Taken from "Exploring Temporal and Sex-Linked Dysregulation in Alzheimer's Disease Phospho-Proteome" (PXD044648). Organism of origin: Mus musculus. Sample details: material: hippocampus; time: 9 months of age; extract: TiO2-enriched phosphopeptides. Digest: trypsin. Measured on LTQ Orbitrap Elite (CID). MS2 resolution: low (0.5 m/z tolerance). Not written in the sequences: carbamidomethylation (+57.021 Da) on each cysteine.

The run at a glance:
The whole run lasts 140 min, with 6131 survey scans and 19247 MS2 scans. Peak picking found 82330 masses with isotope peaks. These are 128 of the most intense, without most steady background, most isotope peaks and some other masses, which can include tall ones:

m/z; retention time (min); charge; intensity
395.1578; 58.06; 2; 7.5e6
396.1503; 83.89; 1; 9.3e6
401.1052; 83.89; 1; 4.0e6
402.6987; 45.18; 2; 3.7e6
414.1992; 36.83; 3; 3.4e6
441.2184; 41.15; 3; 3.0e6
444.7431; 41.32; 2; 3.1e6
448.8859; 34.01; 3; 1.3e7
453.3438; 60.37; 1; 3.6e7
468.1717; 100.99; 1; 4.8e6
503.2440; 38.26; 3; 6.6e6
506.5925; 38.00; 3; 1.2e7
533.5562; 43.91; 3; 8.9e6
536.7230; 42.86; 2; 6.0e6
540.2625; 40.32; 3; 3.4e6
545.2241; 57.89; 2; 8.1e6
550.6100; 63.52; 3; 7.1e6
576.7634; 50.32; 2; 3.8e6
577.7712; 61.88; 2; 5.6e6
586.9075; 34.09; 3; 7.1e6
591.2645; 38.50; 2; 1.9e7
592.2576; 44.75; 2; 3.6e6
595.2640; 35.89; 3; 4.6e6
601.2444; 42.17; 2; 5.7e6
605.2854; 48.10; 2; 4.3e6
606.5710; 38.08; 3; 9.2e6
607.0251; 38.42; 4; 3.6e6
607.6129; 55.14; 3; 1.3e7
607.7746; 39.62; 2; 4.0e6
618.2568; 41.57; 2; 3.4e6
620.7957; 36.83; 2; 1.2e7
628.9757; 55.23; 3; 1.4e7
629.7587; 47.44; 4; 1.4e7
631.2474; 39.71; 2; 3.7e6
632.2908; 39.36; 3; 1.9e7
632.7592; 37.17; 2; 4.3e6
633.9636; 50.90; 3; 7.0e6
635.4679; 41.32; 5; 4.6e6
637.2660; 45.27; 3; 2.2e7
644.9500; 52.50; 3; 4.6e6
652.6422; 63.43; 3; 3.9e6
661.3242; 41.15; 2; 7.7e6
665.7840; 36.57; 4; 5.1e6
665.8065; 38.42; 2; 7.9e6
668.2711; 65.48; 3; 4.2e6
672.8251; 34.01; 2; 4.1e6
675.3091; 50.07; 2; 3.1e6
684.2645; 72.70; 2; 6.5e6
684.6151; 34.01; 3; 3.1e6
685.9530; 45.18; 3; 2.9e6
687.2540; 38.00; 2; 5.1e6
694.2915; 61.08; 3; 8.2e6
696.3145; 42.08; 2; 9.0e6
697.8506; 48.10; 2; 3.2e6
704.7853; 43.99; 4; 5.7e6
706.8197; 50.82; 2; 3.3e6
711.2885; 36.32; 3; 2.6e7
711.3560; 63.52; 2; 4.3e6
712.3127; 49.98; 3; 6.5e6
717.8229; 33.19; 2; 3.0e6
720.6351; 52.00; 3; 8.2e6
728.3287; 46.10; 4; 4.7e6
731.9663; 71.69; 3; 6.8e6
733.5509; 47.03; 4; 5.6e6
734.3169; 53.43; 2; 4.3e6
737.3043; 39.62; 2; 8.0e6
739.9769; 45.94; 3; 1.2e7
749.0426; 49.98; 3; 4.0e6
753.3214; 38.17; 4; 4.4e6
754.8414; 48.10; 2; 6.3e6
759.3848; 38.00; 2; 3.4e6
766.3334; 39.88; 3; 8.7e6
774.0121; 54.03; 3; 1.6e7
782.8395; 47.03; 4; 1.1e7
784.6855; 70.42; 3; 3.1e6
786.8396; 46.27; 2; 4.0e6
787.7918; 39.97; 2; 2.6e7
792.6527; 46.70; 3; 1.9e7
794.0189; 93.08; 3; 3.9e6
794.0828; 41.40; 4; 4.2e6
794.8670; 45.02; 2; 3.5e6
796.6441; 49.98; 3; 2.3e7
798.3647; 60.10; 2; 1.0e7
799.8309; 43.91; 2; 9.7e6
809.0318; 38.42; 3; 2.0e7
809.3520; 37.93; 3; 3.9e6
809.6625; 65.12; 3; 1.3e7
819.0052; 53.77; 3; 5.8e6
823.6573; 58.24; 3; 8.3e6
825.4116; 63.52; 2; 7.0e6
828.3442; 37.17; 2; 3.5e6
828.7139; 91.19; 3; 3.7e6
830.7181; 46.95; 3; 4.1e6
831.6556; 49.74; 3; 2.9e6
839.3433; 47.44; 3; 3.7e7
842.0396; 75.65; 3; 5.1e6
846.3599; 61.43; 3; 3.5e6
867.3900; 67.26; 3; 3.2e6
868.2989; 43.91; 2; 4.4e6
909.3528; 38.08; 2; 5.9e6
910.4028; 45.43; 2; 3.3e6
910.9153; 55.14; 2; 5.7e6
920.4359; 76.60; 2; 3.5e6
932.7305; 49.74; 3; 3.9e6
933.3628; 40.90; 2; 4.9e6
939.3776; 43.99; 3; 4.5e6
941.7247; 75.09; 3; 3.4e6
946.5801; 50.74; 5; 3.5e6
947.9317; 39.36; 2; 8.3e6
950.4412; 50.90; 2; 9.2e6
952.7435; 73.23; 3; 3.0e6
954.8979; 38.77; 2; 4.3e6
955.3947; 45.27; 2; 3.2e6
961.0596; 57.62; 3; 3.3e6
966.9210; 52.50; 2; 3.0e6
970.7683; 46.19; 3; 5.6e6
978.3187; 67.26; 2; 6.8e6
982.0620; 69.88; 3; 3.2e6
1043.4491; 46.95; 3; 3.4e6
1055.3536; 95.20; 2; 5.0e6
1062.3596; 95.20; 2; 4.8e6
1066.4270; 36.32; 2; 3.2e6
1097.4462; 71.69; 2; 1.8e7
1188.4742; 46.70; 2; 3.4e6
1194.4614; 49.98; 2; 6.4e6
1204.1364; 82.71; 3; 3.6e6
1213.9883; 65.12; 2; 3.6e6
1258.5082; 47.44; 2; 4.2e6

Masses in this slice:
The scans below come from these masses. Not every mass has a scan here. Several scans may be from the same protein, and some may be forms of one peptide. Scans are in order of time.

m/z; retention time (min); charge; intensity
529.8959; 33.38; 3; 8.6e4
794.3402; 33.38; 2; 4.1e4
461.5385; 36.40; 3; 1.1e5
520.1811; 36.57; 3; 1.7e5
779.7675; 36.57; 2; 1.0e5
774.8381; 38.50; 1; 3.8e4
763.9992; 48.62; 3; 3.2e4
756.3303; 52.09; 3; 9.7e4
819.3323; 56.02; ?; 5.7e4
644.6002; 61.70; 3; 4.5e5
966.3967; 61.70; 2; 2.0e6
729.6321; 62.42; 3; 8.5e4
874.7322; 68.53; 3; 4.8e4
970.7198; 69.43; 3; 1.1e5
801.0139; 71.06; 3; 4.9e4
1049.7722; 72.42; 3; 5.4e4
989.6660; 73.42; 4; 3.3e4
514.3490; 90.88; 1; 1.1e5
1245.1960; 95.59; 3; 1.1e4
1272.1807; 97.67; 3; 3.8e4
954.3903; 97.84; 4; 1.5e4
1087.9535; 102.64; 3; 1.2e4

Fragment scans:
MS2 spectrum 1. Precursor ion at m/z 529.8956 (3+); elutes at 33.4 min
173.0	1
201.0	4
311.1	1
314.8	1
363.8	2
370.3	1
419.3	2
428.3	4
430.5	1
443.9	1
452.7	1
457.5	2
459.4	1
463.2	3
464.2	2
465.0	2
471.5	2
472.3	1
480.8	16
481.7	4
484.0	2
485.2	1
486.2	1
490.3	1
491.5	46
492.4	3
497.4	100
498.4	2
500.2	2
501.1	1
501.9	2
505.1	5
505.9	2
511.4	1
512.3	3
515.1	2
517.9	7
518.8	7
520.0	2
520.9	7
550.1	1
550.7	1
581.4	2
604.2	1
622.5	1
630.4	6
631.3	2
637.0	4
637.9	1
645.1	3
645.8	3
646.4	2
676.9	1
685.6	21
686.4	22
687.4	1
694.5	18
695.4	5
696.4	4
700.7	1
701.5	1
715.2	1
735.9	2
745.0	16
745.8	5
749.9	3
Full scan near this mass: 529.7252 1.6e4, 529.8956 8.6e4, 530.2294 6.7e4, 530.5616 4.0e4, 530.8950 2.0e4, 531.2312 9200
Interpreted peaks: prec-H3PO4^3 = 497.4 | y11-H2O^2 = 685.6 | y11^2 = 694.5 | y12^2 = 745.0 | y10^2 = 630.4 | y7^2 = 428.3 | b2 = 201.0 | y10-H3PO4^2 = 581.4 | y6^2 = 363.8
Matches: {"VTQCDEENGT(ph)VKK": "very high, 99%"}

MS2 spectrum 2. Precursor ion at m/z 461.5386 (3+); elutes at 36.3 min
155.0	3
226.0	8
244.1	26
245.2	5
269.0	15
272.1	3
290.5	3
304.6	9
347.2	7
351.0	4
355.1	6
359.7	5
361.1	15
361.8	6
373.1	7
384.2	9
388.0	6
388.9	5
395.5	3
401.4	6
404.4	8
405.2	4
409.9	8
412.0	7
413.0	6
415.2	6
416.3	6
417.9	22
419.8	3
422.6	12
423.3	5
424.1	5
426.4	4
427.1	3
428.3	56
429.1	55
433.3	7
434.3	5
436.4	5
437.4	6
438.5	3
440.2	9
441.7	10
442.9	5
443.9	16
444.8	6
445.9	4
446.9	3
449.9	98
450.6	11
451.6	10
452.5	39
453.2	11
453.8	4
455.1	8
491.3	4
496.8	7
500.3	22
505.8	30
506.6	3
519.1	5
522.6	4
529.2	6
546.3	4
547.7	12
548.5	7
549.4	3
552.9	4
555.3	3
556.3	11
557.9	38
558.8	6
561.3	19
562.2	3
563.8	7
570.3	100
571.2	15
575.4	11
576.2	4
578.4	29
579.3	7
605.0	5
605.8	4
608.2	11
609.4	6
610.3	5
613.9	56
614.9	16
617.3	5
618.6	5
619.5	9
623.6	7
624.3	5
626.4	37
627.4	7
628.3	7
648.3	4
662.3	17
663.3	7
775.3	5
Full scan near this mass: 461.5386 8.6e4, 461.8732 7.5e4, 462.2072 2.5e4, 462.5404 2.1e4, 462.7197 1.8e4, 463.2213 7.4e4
Interpreted peaks: b10^2 = 570.3 | y10^2 = 557.9 | y11^2 = 626.4 | b9^2 = 505.8 | y2 = 244.1 | y9^2 = 500.3 | b10-H2O^2 = 561.3 | y6 = 662.3 | b2 = 269.0 | b6^2 = 361.1 | b5 = 608.2 | y5 = 575.4 | b4-H2O = 453.2 | b3 = 384.2 | b5^2 = 304.6 | y2-H2O = 226.0 | y6 13C = 663.3 | y3 = 373.1 | b5 13C = 609.4 | y7 = 775.3 | y5 13C = 576.2
Matches: {"MHDSHLSSDEPK": "very high, 99%"}

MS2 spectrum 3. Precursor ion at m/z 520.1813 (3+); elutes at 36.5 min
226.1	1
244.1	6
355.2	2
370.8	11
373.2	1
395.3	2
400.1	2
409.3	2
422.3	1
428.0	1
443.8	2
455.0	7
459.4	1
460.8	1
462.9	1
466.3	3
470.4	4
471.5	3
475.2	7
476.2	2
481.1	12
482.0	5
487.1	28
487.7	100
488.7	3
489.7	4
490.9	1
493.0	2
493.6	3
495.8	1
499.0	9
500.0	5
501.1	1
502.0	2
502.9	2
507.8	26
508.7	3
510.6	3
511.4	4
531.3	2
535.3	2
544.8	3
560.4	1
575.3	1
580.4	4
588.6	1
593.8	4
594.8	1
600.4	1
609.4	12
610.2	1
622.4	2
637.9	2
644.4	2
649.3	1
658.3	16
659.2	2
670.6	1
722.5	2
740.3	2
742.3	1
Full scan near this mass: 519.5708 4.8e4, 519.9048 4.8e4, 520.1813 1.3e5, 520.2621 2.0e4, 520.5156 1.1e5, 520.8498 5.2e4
Against scan 2, this peptide measures about 175.93 Da heavier. Recurring here: scan 2's y2. Shifted by that mass, divided by the ion's charge: that scan's b9^2 to 593.8, b10^2 to 658.3.
Interpreted peaks: prec-H3PO4^3 = 487.7 | b8-H3PO4^2 = 487.1 | b10^2 = 658.3 | b10-H3PO4^2 = 609.4 | y2 = 244.1 | b9^2 = 593.8 | y9^2 = 580.4 | b9-H3PO4^2 = 544.8 | b7-H3PO4^2 = 443.8 | y9-H3PO4^2 = 531.3
Matches: {"M(ox)HDS(ph)HLS(ph)SDEPK": "high, 90%", "M(ox)HDS(ph)HLSS(ph)DEPK": "very low, 5%"}
The site of the modification is ambiguous.

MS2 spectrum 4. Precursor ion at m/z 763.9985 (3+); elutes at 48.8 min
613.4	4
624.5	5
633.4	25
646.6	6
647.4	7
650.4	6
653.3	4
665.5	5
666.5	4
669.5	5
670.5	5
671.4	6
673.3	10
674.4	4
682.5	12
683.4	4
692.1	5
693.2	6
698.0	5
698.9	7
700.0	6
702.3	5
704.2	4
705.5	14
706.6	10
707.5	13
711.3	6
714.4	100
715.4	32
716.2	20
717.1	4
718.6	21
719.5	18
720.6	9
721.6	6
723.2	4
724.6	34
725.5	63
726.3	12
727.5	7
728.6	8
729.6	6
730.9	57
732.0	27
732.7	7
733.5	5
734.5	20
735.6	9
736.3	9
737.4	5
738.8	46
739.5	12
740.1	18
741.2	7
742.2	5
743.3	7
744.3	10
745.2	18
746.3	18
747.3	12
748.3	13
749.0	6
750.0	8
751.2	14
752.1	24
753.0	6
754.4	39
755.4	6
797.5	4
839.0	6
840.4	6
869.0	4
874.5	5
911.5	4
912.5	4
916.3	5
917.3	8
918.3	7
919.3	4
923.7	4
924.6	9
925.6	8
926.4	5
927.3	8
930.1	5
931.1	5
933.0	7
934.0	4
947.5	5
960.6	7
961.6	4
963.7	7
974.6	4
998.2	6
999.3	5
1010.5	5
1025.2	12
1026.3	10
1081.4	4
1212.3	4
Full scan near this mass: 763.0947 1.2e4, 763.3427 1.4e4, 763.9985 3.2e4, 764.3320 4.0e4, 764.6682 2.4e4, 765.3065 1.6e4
Interpreted peaks: b15^2 = 725.5 | y12^2 = 633.4 | b8-NH3 = 751.2 | b14^2 = 682.5 | y6 = 673.3 | y8 = 927.3 | y7 = 840.4 | y6 13C = 674.4
Matches: {"QPAEPGTSQEPGLASS(ph)PSGCPR": "moderate, 70%", "QPAEPGTSQEPGLASSPS(ph)GCPR": "very low, 20%"}
The site of the modification is ambiguous.

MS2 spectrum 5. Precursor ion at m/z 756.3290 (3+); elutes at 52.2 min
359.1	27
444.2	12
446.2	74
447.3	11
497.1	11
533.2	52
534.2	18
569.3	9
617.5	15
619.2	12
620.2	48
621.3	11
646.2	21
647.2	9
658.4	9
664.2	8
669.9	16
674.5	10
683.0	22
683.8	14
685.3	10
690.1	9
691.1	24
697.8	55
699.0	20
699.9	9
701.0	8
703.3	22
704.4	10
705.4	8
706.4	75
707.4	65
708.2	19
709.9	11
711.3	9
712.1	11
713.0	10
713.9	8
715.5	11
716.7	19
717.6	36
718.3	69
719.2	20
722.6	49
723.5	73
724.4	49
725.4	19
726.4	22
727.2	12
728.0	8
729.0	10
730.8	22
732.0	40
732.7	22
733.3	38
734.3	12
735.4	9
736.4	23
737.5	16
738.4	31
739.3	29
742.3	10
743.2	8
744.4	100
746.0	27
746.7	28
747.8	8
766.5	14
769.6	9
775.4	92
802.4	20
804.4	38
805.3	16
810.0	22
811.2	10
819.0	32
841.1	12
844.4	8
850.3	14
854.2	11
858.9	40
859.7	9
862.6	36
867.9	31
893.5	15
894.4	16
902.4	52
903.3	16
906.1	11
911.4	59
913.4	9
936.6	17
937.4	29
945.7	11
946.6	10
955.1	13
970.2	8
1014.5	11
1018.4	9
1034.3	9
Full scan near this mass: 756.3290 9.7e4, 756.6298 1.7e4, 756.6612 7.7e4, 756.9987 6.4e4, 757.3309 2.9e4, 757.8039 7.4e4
Interpreted peaks: y15^2 = 775.4 | y4 = 446.2 | prec-H3PO4^3 = 723.5 | b5 = 718.3 | b16^2 = 911.4 | y5 = 533.2 | b5-H3PO4 = 620.2 | b12^2 = 732.0 | y7 = 733.3 | y8 = 804.4 | b16-H3PO4^2 = 862.6 | b15-H3PO4^2 = 819.0 | b15^2 = 867.9 | y3 = 359.1 | y6 = 646.2 | b5 13C = 719.2 | y5 13C = 534.2 | y8 13C = 805.3 | y12^2 = 617.5 | y7 13C = 734.3 | b5-H3PO4 13C = 621.3 | y4 13C = 447.3 | y6 13C = 647.2 | y10 = 1018.4 | b8 = 1034.3
Matches: {"RQS(ph)S(ph)VTSQSQDVASLSSPSR": "low, 40%", "RQS(ph)SVTSQS(ph)QDVASLSSPSR": "very low, 15%", "RQSS(ph)VTSQS(ph)QDVASLSSPSR": "very low, 10%", "RQS(ph)SVTS(ph)QSQDVASLSSPSR": "very low, 10%"}
The site of the modification is ambiguous.

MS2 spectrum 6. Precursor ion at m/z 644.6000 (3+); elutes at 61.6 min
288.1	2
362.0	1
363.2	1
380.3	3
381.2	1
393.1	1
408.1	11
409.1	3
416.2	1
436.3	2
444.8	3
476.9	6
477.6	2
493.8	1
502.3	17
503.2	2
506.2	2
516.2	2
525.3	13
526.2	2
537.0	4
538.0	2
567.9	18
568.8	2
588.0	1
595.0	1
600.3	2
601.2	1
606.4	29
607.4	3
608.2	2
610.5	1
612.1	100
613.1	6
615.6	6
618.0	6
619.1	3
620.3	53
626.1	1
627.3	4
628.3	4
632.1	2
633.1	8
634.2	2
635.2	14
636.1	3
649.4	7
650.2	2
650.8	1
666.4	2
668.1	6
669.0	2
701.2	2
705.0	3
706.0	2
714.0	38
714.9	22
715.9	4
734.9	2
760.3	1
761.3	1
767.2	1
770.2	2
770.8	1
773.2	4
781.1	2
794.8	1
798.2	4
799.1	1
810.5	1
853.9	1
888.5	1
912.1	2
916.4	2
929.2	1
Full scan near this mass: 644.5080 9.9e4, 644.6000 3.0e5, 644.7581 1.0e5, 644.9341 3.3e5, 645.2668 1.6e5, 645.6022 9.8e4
Interpreted peaks: prec-H3PO4^3 = 612.1 | y11^2 = 714.0 | y9^2 = 567.9 | y8^2 = 502.3 | b5 = 635.2 | b4-H3PO4 = 408.1 | y10^2 = 649.4 | b6 = 798.2 | b5 13C = 636.1 | y7^2 = 444.8 | b4-H3PO4 13C = 409.1 | b11^2 = 701.2 | b6 13C = 799.1
Matches: {"(pyro)-QNS(ph)LEYMDQNDDRLK": "very high, 99%"}

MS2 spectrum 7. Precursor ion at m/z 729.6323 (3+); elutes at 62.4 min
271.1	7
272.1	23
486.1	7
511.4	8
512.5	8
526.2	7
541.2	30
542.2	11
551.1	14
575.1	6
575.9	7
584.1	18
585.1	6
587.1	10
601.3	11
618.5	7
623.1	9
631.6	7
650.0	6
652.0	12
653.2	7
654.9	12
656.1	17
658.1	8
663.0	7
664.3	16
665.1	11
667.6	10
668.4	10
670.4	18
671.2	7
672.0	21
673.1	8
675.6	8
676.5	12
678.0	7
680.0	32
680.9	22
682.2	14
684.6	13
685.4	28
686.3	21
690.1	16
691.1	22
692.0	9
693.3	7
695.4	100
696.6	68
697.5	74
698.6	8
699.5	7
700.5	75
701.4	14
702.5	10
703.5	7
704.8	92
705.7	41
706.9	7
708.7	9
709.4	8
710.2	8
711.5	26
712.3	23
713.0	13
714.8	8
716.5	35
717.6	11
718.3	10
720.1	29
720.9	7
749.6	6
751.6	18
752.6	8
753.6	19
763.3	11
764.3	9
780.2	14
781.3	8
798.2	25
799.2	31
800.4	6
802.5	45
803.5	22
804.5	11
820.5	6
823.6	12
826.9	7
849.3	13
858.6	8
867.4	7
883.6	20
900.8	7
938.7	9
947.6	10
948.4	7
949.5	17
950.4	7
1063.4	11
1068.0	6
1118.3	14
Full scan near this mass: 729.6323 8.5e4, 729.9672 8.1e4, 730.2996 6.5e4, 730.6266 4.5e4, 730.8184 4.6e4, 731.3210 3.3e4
Interpreted peaks: y12^2 = 695.4 | prec-H3PO4^3 = 697.5 | y14^2 = 802.5 | y7 = 799.2 | y5 = 541.2 | b7 = 798.2 | y2 = 272.1 | y6 = 670.4 | b5 = 584.1 | b7-H2O = 780.2 | y5 13C = 542.2 | b6-H3PO4 or y10^2 = 587.1 | y6 13C = 671.2 | b8-H2O = 867.4 | y5^2 = 271.1 | b5-H3PO4 = 486.1 | b16^2 = 900.8 | y7 13C = 800.4 | b5 13C = 585.1
Matches: {"SSS(ph)EITLSECDVEEPGDPR": "low, 50%", "SS(ph)SEITLSECDVEEPGDPR": "low, 40%", "S(ph)SSEITLSECDVEEPGDPR": "very low, 5%"}
The site of the modification is ambiguous.

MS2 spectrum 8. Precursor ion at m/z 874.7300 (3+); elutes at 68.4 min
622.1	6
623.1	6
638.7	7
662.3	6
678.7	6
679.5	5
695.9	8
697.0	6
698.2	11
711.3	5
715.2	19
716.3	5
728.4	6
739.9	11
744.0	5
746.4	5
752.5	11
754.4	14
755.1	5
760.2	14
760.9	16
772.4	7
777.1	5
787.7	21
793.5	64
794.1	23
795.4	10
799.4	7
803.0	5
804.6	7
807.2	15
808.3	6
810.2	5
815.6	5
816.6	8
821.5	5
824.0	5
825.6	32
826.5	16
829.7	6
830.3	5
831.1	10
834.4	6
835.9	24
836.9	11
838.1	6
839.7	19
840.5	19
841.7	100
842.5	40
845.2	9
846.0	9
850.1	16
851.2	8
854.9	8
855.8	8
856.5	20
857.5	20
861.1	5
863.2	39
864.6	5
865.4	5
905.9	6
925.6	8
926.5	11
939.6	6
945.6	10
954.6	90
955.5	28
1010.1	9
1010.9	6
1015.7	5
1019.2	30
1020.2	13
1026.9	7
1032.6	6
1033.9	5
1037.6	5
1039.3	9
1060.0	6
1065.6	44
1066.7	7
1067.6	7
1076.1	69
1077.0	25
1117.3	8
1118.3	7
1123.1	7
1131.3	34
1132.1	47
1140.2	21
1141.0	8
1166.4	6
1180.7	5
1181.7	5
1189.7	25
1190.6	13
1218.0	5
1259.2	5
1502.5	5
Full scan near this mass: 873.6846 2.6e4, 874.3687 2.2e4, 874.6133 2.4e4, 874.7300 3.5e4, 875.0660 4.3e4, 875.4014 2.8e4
Interpreted peaks: prec-H3PO4^3 = 841.7 | y18^2 = 954.6 | y20^2 = 1076.1 | y22^3 = 793.5 | y19^2 = 1019.2 | y22^2 or b23-H3PO4^2 = 1189.7 | y21^2 = 1140.2 | b6 = 715.2 | b6-NH3 = 698.2 | y13^2 = 739.9 | y18-H2O^2 = 945.6 | y19-H2O^2 = 1010.1 | b7 = 772.4 | y14^2 = 804.6 | b6 13C = 716.3
Matches: {"DEVQNEGTAAESDS(ph)PLKEDGLLPK": "high, 95%", "DEVQNEGTAAES(ph)DSPLKEDGLLPK": "very low, 5%"}
The site of the modification is ambiguous.

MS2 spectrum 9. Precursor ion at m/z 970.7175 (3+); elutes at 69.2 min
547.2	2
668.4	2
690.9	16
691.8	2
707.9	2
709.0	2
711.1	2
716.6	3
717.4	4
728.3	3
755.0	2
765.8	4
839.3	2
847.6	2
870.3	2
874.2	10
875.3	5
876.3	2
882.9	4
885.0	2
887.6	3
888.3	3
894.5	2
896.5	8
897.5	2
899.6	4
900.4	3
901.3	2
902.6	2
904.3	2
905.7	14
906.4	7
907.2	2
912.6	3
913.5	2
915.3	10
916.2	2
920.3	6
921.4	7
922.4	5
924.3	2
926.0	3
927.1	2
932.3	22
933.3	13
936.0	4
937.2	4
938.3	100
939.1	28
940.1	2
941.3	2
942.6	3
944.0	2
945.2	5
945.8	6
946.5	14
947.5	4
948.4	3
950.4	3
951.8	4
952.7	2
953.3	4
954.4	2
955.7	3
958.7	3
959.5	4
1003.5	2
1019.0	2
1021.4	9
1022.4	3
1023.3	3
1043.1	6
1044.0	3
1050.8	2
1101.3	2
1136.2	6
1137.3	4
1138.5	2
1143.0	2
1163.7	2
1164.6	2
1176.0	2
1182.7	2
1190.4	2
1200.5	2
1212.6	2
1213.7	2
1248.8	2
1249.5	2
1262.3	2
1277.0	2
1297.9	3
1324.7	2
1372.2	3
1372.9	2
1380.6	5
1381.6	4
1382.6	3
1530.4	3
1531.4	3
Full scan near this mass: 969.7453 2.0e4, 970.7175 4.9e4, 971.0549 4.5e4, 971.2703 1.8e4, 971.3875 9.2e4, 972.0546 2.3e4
Interpreted peaks: prec-H3PO4^3 = 938.3 | y12^2 = 690.9 | y8 = 874.2 | y9 = 1021.4 | b17-H3PO4^2 = 896.5 | y18^2 = 1043.1 | y8 13C = 875.3 | y12 = 1380.6 | y12 13C = 1381.6 | y17-H3PO4^2 = 950.4 | y9 13C = 1022.4 | b8-H3PO4 = 728.3 | b14 = 1530.4 | b14 13C = 1531.4
Matches: {"MGQAGS(ph)TISNS(ph)HAQPFDFPDDSQNAK": "low, 45%", "MGQAGS(ph)TIS(ph)NSHAQPFDFPDDSQNAK": "very low, 25%", "MGQAGST(ph)ISNS(ph)HAQPFDFPDDSQNAK": "very low, 10%", "MGQAGST(ph)IS(ph)NSHAQPFDFPDDSQNAK": "very low, 5%"}
The site of the modification is ambiguous.

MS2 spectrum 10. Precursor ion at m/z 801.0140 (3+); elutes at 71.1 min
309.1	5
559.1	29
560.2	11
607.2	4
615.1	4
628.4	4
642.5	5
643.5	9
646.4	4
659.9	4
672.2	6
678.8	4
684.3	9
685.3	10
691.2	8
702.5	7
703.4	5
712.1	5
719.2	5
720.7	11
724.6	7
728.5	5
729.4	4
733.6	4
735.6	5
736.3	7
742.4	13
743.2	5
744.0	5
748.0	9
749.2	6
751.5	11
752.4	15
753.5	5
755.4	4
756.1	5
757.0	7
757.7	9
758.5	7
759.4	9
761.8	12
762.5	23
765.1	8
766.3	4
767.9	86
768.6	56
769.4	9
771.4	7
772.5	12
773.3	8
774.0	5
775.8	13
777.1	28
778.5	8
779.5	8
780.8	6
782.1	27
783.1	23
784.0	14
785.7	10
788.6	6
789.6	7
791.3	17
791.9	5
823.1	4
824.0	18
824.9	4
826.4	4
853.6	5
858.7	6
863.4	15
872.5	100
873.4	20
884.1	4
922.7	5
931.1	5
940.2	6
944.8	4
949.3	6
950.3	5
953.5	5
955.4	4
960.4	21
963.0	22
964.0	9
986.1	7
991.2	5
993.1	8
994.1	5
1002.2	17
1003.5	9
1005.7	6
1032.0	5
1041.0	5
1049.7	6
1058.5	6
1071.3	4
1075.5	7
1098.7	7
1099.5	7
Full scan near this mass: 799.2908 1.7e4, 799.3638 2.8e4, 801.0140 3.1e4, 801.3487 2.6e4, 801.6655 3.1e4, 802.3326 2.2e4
Interpreted peaks: y16^2 = 872.5 | prec-H3PO4^3 = 767.9 | y17^2 = 963.0 | y15^2 = 824.0 | y14^2 = 775.8 | y12^2 = 643.5 | b13^2 = 757.7
Matches: {"SYPQT(ph)PPPS(ph)PSVDEPNMLVGK at M+1": "very low, 35%", "S(ph)YPQTPPPS(ph)PSVDEPNMLVGK at M+1": "very low, 15%"}
The site of the modification is ambiguous.

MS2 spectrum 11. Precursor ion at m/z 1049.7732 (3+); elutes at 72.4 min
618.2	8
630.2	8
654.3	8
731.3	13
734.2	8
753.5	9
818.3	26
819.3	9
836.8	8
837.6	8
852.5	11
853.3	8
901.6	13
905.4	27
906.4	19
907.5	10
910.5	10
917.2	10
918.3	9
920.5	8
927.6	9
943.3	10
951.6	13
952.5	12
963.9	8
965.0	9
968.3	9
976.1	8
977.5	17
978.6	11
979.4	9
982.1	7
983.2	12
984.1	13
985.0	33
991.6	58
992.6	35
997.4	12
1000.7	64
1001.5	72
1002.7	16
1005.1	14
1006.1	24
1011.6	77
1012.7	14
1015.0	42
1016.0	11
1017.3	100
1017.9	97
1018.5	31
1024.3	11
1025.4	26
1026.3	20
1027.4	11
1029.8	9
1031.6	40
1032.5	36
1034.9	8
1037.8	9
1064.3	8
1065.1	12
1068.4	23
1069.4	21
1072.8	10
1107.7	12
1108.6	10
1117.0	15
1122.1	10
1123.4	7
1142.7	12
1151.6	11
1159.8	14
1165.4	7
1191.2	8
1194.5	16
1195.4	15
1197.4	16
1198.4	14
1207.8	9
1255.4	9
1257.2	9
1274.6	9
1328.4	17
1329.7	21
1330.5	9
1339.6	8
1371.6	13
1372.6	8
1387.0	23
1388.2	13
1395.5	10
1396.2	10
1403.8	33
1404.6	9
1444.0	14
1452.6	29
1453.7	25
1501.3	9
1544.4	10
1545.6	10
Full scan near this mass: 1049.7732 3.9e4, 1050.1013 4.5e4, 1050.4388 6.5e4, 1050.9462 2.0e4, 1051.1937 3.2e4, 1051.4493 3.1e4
Interpreted peaks: prec-H3PO4^3 = 1017.3 | b17-H3PO4^2 = 991.6 | b17-H2O^2 = 1031.6 | b24-H3PO4^2 = 1403.8 | y8 = 905.4 | y7 = 818.3 | b9-H3PO4 = 1025.4 | b23^2 = 1387.0 | y9 = 1068.4 | b22^2 = 1329.7 | b9-H3PO4 13C = 1026.3 | y8 13C = 906.4 | y11 = 1328.4 | y16^2 = 977.5 | y10 = 1197.4 | b10 = 1194.5 | b10 13C = 1195.4 | y10 13C = 1198.4 | y6 = 731.3 | b8 = 1024.3 | b15^2 = 910.5 | b18^2 = 1122.1 | b13-H3PO4^2 = 753.5 | b25^2 = 1501.3 | y7 13C = 819.3 | y5 = 618.2 | a5 = 654.3 | b16^2 = 976.1 | b9 = 1123.4 | b19^2 = 1165.4
Matches: {"LEET(ph)EVRSVAS(ph)NQSEMEYSSLQDMPK": "low, 50%", "LEETEVRS(ph)VAS(ph)NQSEMEYSSLQDMPK": "very low, 25%", "LEET(ph)EVRSVASNQS(ph)EMEYSSLQDMPK": "very low, 15%", "LEETEVRS(ph)VASNQS(ph)EMEYSSLQDMPK": "very low, 5%"}
The site of the modification is ambiguous.

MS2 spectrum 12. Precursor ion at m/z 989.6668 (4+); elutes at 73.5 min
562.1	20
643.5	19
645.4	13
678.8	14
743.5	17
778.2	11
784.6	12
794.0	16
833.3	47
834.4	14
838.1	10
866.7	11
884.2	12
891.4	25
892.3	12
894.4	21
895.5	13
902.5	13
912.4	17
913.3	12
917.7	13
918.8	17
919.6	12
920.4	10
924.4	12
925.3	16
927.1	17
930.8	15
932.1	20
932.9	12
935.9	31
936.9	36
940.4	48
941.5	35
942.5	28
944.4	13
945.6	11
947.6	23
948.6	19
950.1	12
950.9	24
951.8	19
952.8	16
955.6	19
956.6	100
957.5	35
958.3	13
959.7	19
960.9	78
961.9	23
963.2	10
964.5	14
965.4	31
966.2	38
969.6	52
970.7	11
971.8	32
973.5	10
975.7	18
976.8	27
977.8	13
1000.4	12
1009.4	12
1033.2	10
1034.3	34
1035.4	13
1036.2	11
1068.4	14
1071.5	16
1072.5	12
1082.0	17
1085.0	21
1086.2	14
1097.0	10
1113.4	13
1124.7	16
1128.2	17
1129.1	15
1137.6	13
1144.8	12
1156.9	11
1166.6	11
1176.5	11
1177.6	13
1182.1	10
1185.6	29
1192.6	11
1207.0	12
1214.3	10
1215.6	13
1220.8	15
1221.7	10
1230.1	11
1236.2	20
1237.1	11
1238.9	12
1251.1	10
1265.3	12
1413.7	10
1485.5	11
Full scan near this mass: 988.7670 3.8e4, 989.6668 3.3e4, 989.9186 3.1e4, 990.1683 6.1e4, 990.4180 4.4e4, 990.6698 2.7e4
Interpreted peaks: y7 = 833.3 | y17-H3PO4^2 = 936.9 | y18^2 = 1034.3 | prec-H3PO4^4 = 965.4 | b18-H2O^2 = 935.9 | y21^2 = 1185.6 | y19^2 = 1085.0 | b5 = 562.1 | y22^2 = 1236.2 | y7 13C = 834.4 | y9 = 1113.4 | y8-H3PO4 = 902.5 | b24^2 = 1265.3 | y8 = 1000.4
Matches: {"APS(ph)PEPPTEEVAAETNSTPDDLEAQDALS(ph)PETTEEK": "moderate, 75%", "APSPEPPT(ph)EEVAAETNSTPDDLEAQDALS(ph)PETTEEK": "very low, 5%"}
The site of the modification is ambiguous.

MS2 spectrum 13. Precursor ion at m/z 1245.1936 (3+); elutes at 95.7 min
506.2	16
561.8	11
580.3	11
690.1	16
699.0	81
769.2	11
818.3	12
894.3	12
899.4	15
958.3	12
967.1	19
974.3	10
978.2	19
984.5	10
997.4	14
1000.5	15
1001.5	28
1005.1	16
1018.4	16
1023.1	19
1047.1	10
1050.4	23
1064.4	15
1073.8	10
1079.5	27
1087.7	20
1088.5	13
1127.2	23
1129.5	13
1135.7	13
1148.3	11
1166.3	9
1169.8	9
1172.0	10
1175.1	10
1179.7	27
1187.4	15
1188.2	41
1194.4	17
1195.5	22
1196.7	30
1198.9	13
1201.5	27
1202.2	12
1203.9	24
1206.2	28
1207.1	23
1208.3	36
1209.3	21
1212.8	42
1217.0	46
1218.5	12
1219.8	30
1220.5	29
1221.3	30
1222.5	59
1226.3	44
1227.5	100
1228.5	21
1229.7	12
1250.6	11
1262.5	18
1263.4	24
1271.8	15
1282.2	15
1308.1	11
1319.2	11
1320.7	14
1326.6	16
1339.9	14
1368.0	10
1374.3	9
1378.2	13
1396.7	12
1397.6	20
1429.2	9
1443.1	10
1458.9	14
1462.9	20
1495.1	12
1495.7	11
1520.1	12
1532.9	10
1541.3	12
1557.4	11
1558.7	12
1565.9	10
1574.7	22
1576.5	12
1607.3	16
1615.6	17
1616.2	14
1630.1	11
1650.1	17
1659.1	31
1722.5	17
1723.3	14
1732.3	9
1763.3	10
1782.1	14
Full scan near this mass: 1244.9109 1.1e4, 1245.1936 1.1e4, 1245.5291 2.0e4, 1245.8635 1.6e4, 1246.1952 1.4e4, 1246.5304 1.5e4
Interpreted peaks: y13^2 = 699.0 | prec-H3PO4^3 = 1212.8 | y22^2 = 1208.3 | y21^2 = 1179.7 | b19^2 = 1050.4 | y10 = 1087.7 | y18^2 = 1023.1 | b11 = 1262.5 | y4 = 506.2 | y9 = 1000.5 | b15 = 1576.5 | y13 = 1396.7 | b8-NH3 or y18-H3PO4^2 = 974.3 | b30-H3PO4^2 = 1565.9 | y27^2 = 1429.2
Matches: {"AEEEECENDGVGGSLLCSYGT(ph)PPDSPGNLLSFPR": "moderate, 65%", "AEEEECENDGVGGSLLCSY(ph)GTPPDSPGNLLSFPR": "very low, 15%", "AEEEECENDGVGGSLLCS(ph)YGTPPDSPGNLLSFPR": "very low, 5%"}
The site of the modification is ambiguous.

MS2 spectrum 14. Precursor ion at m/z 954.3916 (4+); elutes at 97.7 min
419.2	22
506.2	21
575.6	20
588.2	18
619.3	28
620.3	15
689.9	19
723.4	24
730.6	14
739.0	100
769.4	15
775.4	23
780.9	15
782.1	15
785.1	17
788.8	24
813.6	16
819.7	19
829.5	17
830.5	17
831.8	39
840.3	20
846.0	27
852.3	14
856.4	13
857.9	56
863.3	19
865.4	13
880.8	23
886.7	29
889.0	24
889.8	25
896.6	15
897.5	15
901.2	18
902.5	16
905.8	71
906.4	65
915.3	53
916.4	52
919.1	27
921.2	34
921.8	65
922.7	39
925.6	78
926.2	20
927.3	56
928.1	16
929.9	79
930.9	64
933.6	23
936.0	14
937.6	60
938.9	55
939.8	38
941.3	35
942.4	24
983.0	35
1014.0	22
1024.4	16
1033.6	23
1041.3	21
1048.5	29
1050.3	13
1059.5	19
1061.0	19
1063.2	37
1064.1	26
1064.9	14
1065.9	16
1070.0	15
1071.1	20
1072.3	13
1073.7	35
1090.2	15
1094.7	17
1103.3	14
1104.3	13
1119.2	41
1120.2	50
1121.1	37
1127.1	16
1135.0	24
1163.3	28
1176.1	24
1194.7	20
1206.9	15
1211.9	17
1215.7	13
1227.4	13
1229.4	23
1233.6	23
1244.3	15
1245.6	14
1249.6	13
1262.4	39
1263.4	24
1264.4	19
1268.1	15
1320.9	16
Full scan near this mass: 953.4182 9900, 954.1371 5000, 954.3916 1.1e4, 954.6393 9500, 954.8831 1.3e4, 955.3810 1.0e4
Interpreted peaks: y13^2 = 739.0 | prec-H3PO4^4 = 929.9 | b17^2 = 925.6 | y15^2 = 857.9 | b11 = 1262.4 | y18^2 = 1063.2 | y17^2 = 983.0 | y5 = 619.3 | b10 = 1163.3 | b11 13C = 1263.4 | y20^2 = 1176.1 | y3 = 419.2 | y4 = 506.2 | b5 = 588.2 | y7-NH3 or y14^2 = 829.5 | y5 13C = 620.3
Matches: {"AEEEECENDGVGGSLLCSYGT(ph)PPDS(ph)PGNLLSFPR at M+1": "moderate, 80%"}

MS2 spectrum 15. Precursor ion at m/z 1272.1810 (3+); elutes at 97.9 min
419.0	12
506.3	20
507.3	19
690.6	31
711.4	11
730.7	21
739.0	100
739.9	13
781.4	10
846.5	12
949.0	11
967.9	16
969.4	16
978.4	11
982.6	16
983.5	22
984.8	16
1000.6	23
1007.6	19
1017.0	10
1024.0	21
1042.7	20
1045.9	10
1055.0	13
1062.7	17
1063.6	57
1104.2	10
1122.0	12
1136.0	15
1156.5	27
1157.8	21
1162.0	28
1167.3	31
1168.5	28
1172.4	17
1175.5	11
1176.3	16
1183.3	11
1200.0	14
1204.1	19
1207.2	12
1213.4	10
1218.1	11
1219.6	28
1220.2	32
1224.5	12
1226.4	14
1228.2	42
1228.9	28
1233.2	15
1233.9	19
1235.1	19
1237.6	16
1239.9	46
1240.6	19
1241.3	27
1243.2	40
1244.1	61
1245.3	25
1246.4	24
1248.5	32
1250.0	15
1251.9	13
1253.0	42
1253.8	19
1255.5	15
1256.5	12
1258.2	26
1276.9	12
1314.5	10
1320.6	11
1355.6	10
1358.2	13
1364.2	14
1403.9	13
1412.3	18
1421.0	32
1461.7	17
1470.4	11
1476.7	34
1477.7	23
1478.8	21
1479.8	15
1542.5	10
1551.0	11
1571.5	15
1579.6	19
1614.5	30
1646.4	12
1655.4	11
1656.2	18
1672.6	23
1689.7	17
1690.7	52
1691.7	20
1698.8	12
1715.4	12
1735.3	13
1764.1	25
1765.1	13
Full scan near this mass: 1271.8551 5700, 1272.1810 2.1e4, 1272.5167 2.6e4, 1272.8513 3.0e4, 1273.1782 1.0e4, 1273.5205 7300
Interpreted peaks: y13^2 = 739.0 | b16 = 1690.7 | prec-H3PO4^3 = 1239.9 | y13 = 1476.7 | y22^2 = 1248.5 | y10 = 1167.3 | y12^2 = 690.6 | y29^2 = 1614.5 | y21^2 = 1219.6 | y10 13C = 1168.5 | b11-H2O = 1245.3 | b11-H2O 13C = 1246.4 | y9 = 1000.6 | b16-H2O = 1672.6 | y13 13C = 1477.7 | b16 13C = 1691.7 | y4 = 506.3 | y26^2 = 1412.3 | y20^2 = 1176.3 | b18^2 = 969.4 | y7 = 846.5 | y3 = 419.0 | b31^2 = 1698.8 | y23^2 = 1276.9 | b12 = 1320.6 | b30^2 = 1655.4
Matches: {"AEEEECEN(deam)DGVGGSLLCSY(ph)GTPPDS(ph)PGNLLSFPR": "moderate, 70%", "AEEEECENDGVGGSLLCS(ph)YGTPPDS(ph)PGNLLSFPR at M+1": "very low, 10%"}

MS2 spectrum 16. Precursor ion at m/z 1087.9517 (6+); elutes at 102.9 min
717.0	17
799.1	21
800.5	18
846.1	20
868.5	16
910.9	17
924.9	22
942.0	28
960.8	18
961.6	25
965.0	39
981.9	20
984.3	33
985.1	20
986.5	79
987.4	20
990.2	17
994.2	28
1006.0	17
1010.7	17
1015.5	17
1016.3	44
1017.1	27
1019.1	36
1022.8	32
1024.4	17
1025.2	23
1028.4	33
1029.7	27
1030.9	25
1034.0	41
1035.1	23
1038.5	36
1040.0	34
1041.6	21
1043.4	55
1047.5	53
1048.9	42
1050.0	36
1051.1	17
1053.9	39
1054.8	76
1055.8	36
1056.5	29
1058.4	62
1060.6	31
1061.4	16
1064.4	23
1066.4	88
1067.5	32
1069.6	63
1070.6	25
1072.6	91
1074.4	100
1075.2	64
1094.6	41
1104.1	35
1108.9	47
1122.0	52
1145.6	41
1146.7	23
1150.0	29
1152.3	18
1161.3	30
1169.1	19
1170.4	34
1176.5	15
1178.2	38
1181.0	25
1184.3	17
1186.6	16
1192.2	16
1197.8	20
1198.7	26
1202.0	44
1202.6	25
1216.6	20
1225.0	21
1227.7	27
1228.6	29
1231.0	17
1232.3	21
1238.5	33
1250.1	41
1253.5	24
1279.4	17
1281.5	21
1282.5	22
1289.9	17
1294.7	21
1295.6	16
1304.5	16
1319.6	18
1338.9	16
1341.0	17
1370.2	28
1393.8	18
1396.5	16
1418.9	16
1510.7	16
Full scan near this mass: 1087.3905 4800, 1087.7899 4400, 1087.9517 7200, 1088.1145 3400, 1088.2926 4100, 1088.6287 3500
Interpreted peaks: nothing assigned
Matches: no confident match

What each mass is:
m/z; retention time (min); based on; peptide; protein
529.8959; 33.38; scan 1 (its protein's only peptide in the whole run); VTQCDEENGT(ph)VKK; Rasgef1a (rests on one peptide)
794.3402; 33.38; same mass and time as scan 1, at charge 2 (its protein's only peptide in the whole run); VTQCDEENGT(ph)VKK; Rasgef1a (rests on one peptide)
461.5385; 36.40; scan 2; MHDSHLSSDEPK; Slc1a2
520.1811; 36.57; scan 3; M(ox)HDS(ph)HLS(ph)SDEPK (site uncertain); Slc1a2
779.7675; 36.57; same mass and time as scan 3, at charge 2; M(ox)HDS(ph)HLS(ph)SDEPK (site uncertain); Slc1a2
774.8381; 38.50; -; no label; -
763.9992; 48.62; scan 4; QPAEPGTSQEPGLASS(ph)PSGCPR (site uncertain); Abca2
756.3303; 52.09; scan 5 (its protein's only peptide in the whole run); RQS(ph)S(ph)VTSQSQDVASLSSPSR (only a guess); Atp2b2, if the peptide is right (rests on one peptide)
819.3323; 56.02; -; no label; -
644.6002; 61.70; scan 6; (pyro)-QNS(ph)LEYMDQNDDRLK; Hepacam
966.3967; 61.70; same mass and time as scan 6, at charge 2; (pyro)-QNS(ph)LEYMDQNDDRLK; Hepacam
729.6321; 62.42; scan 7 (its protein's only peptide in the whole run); SSS(ph)EITLSECDVEEPGDPR (site uncertain); Sipa1l3 (rests on one peptide)
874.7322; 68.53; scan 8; DEVQNEGTAAESDS(ph)PLKEDGLLPK (site uncertain); Ccar2
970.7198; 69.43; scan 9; MGQAGS(ph)TISNS(ph)HAQPFDFPDDSQNAK (site uncertain); Gja1
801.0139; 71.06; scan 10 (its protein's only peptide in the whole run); SYPQT(ph)PPPS(ph)PSVDEPNMLVGK at M+1 (only a guess); Vps13d, if the peptide is right (rests on one peptide)
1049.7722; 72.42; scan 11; LEET(ph)EVRSVAS(ph)NQSEMEYSSLQDMPK (site uncertain); Ccar2
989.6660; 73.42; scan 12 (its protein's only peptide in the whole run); APS(ph)PEPPTEEVAAETNSTPDDLEAQDALS(ph)PETTEEK (uncertain); Nckipsd, if the peptide is right (rests on one peptide)
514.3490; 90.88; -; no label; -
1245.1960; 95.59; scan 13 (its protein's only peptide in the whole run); AEEEECENDGVGGSLLCSYGT(ph)PPDSPGNLLSFPR (site uncertain); Pip4k2b (rests on one peptide)
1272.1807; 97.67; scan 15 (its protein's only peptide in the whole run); AEEEECEN(deam)DGVGGSLLCSY(ph)GTPPDS(ph)PGNLLSFPR (uncertain); Pip4k2b, if the peptide is right (rests on one peptide)
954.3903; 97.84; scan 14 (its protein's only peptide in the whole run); AEEEECENDGVGGSLLCSYGT(ph)PPDS(ph)PGNLLSFPR at M+1 (uncertain); Pip4k2b, if the peptide is right (rests on one peptide)
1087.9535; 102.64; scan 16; no label; -

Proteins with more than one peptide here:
- Scans 8 and 11: 2 peptides of Cell cycle and apoptosis regulator protein 2 (Ccar2, Q8VDP4). These scans cover residues 599-622 and 667-692 of its 922 residues.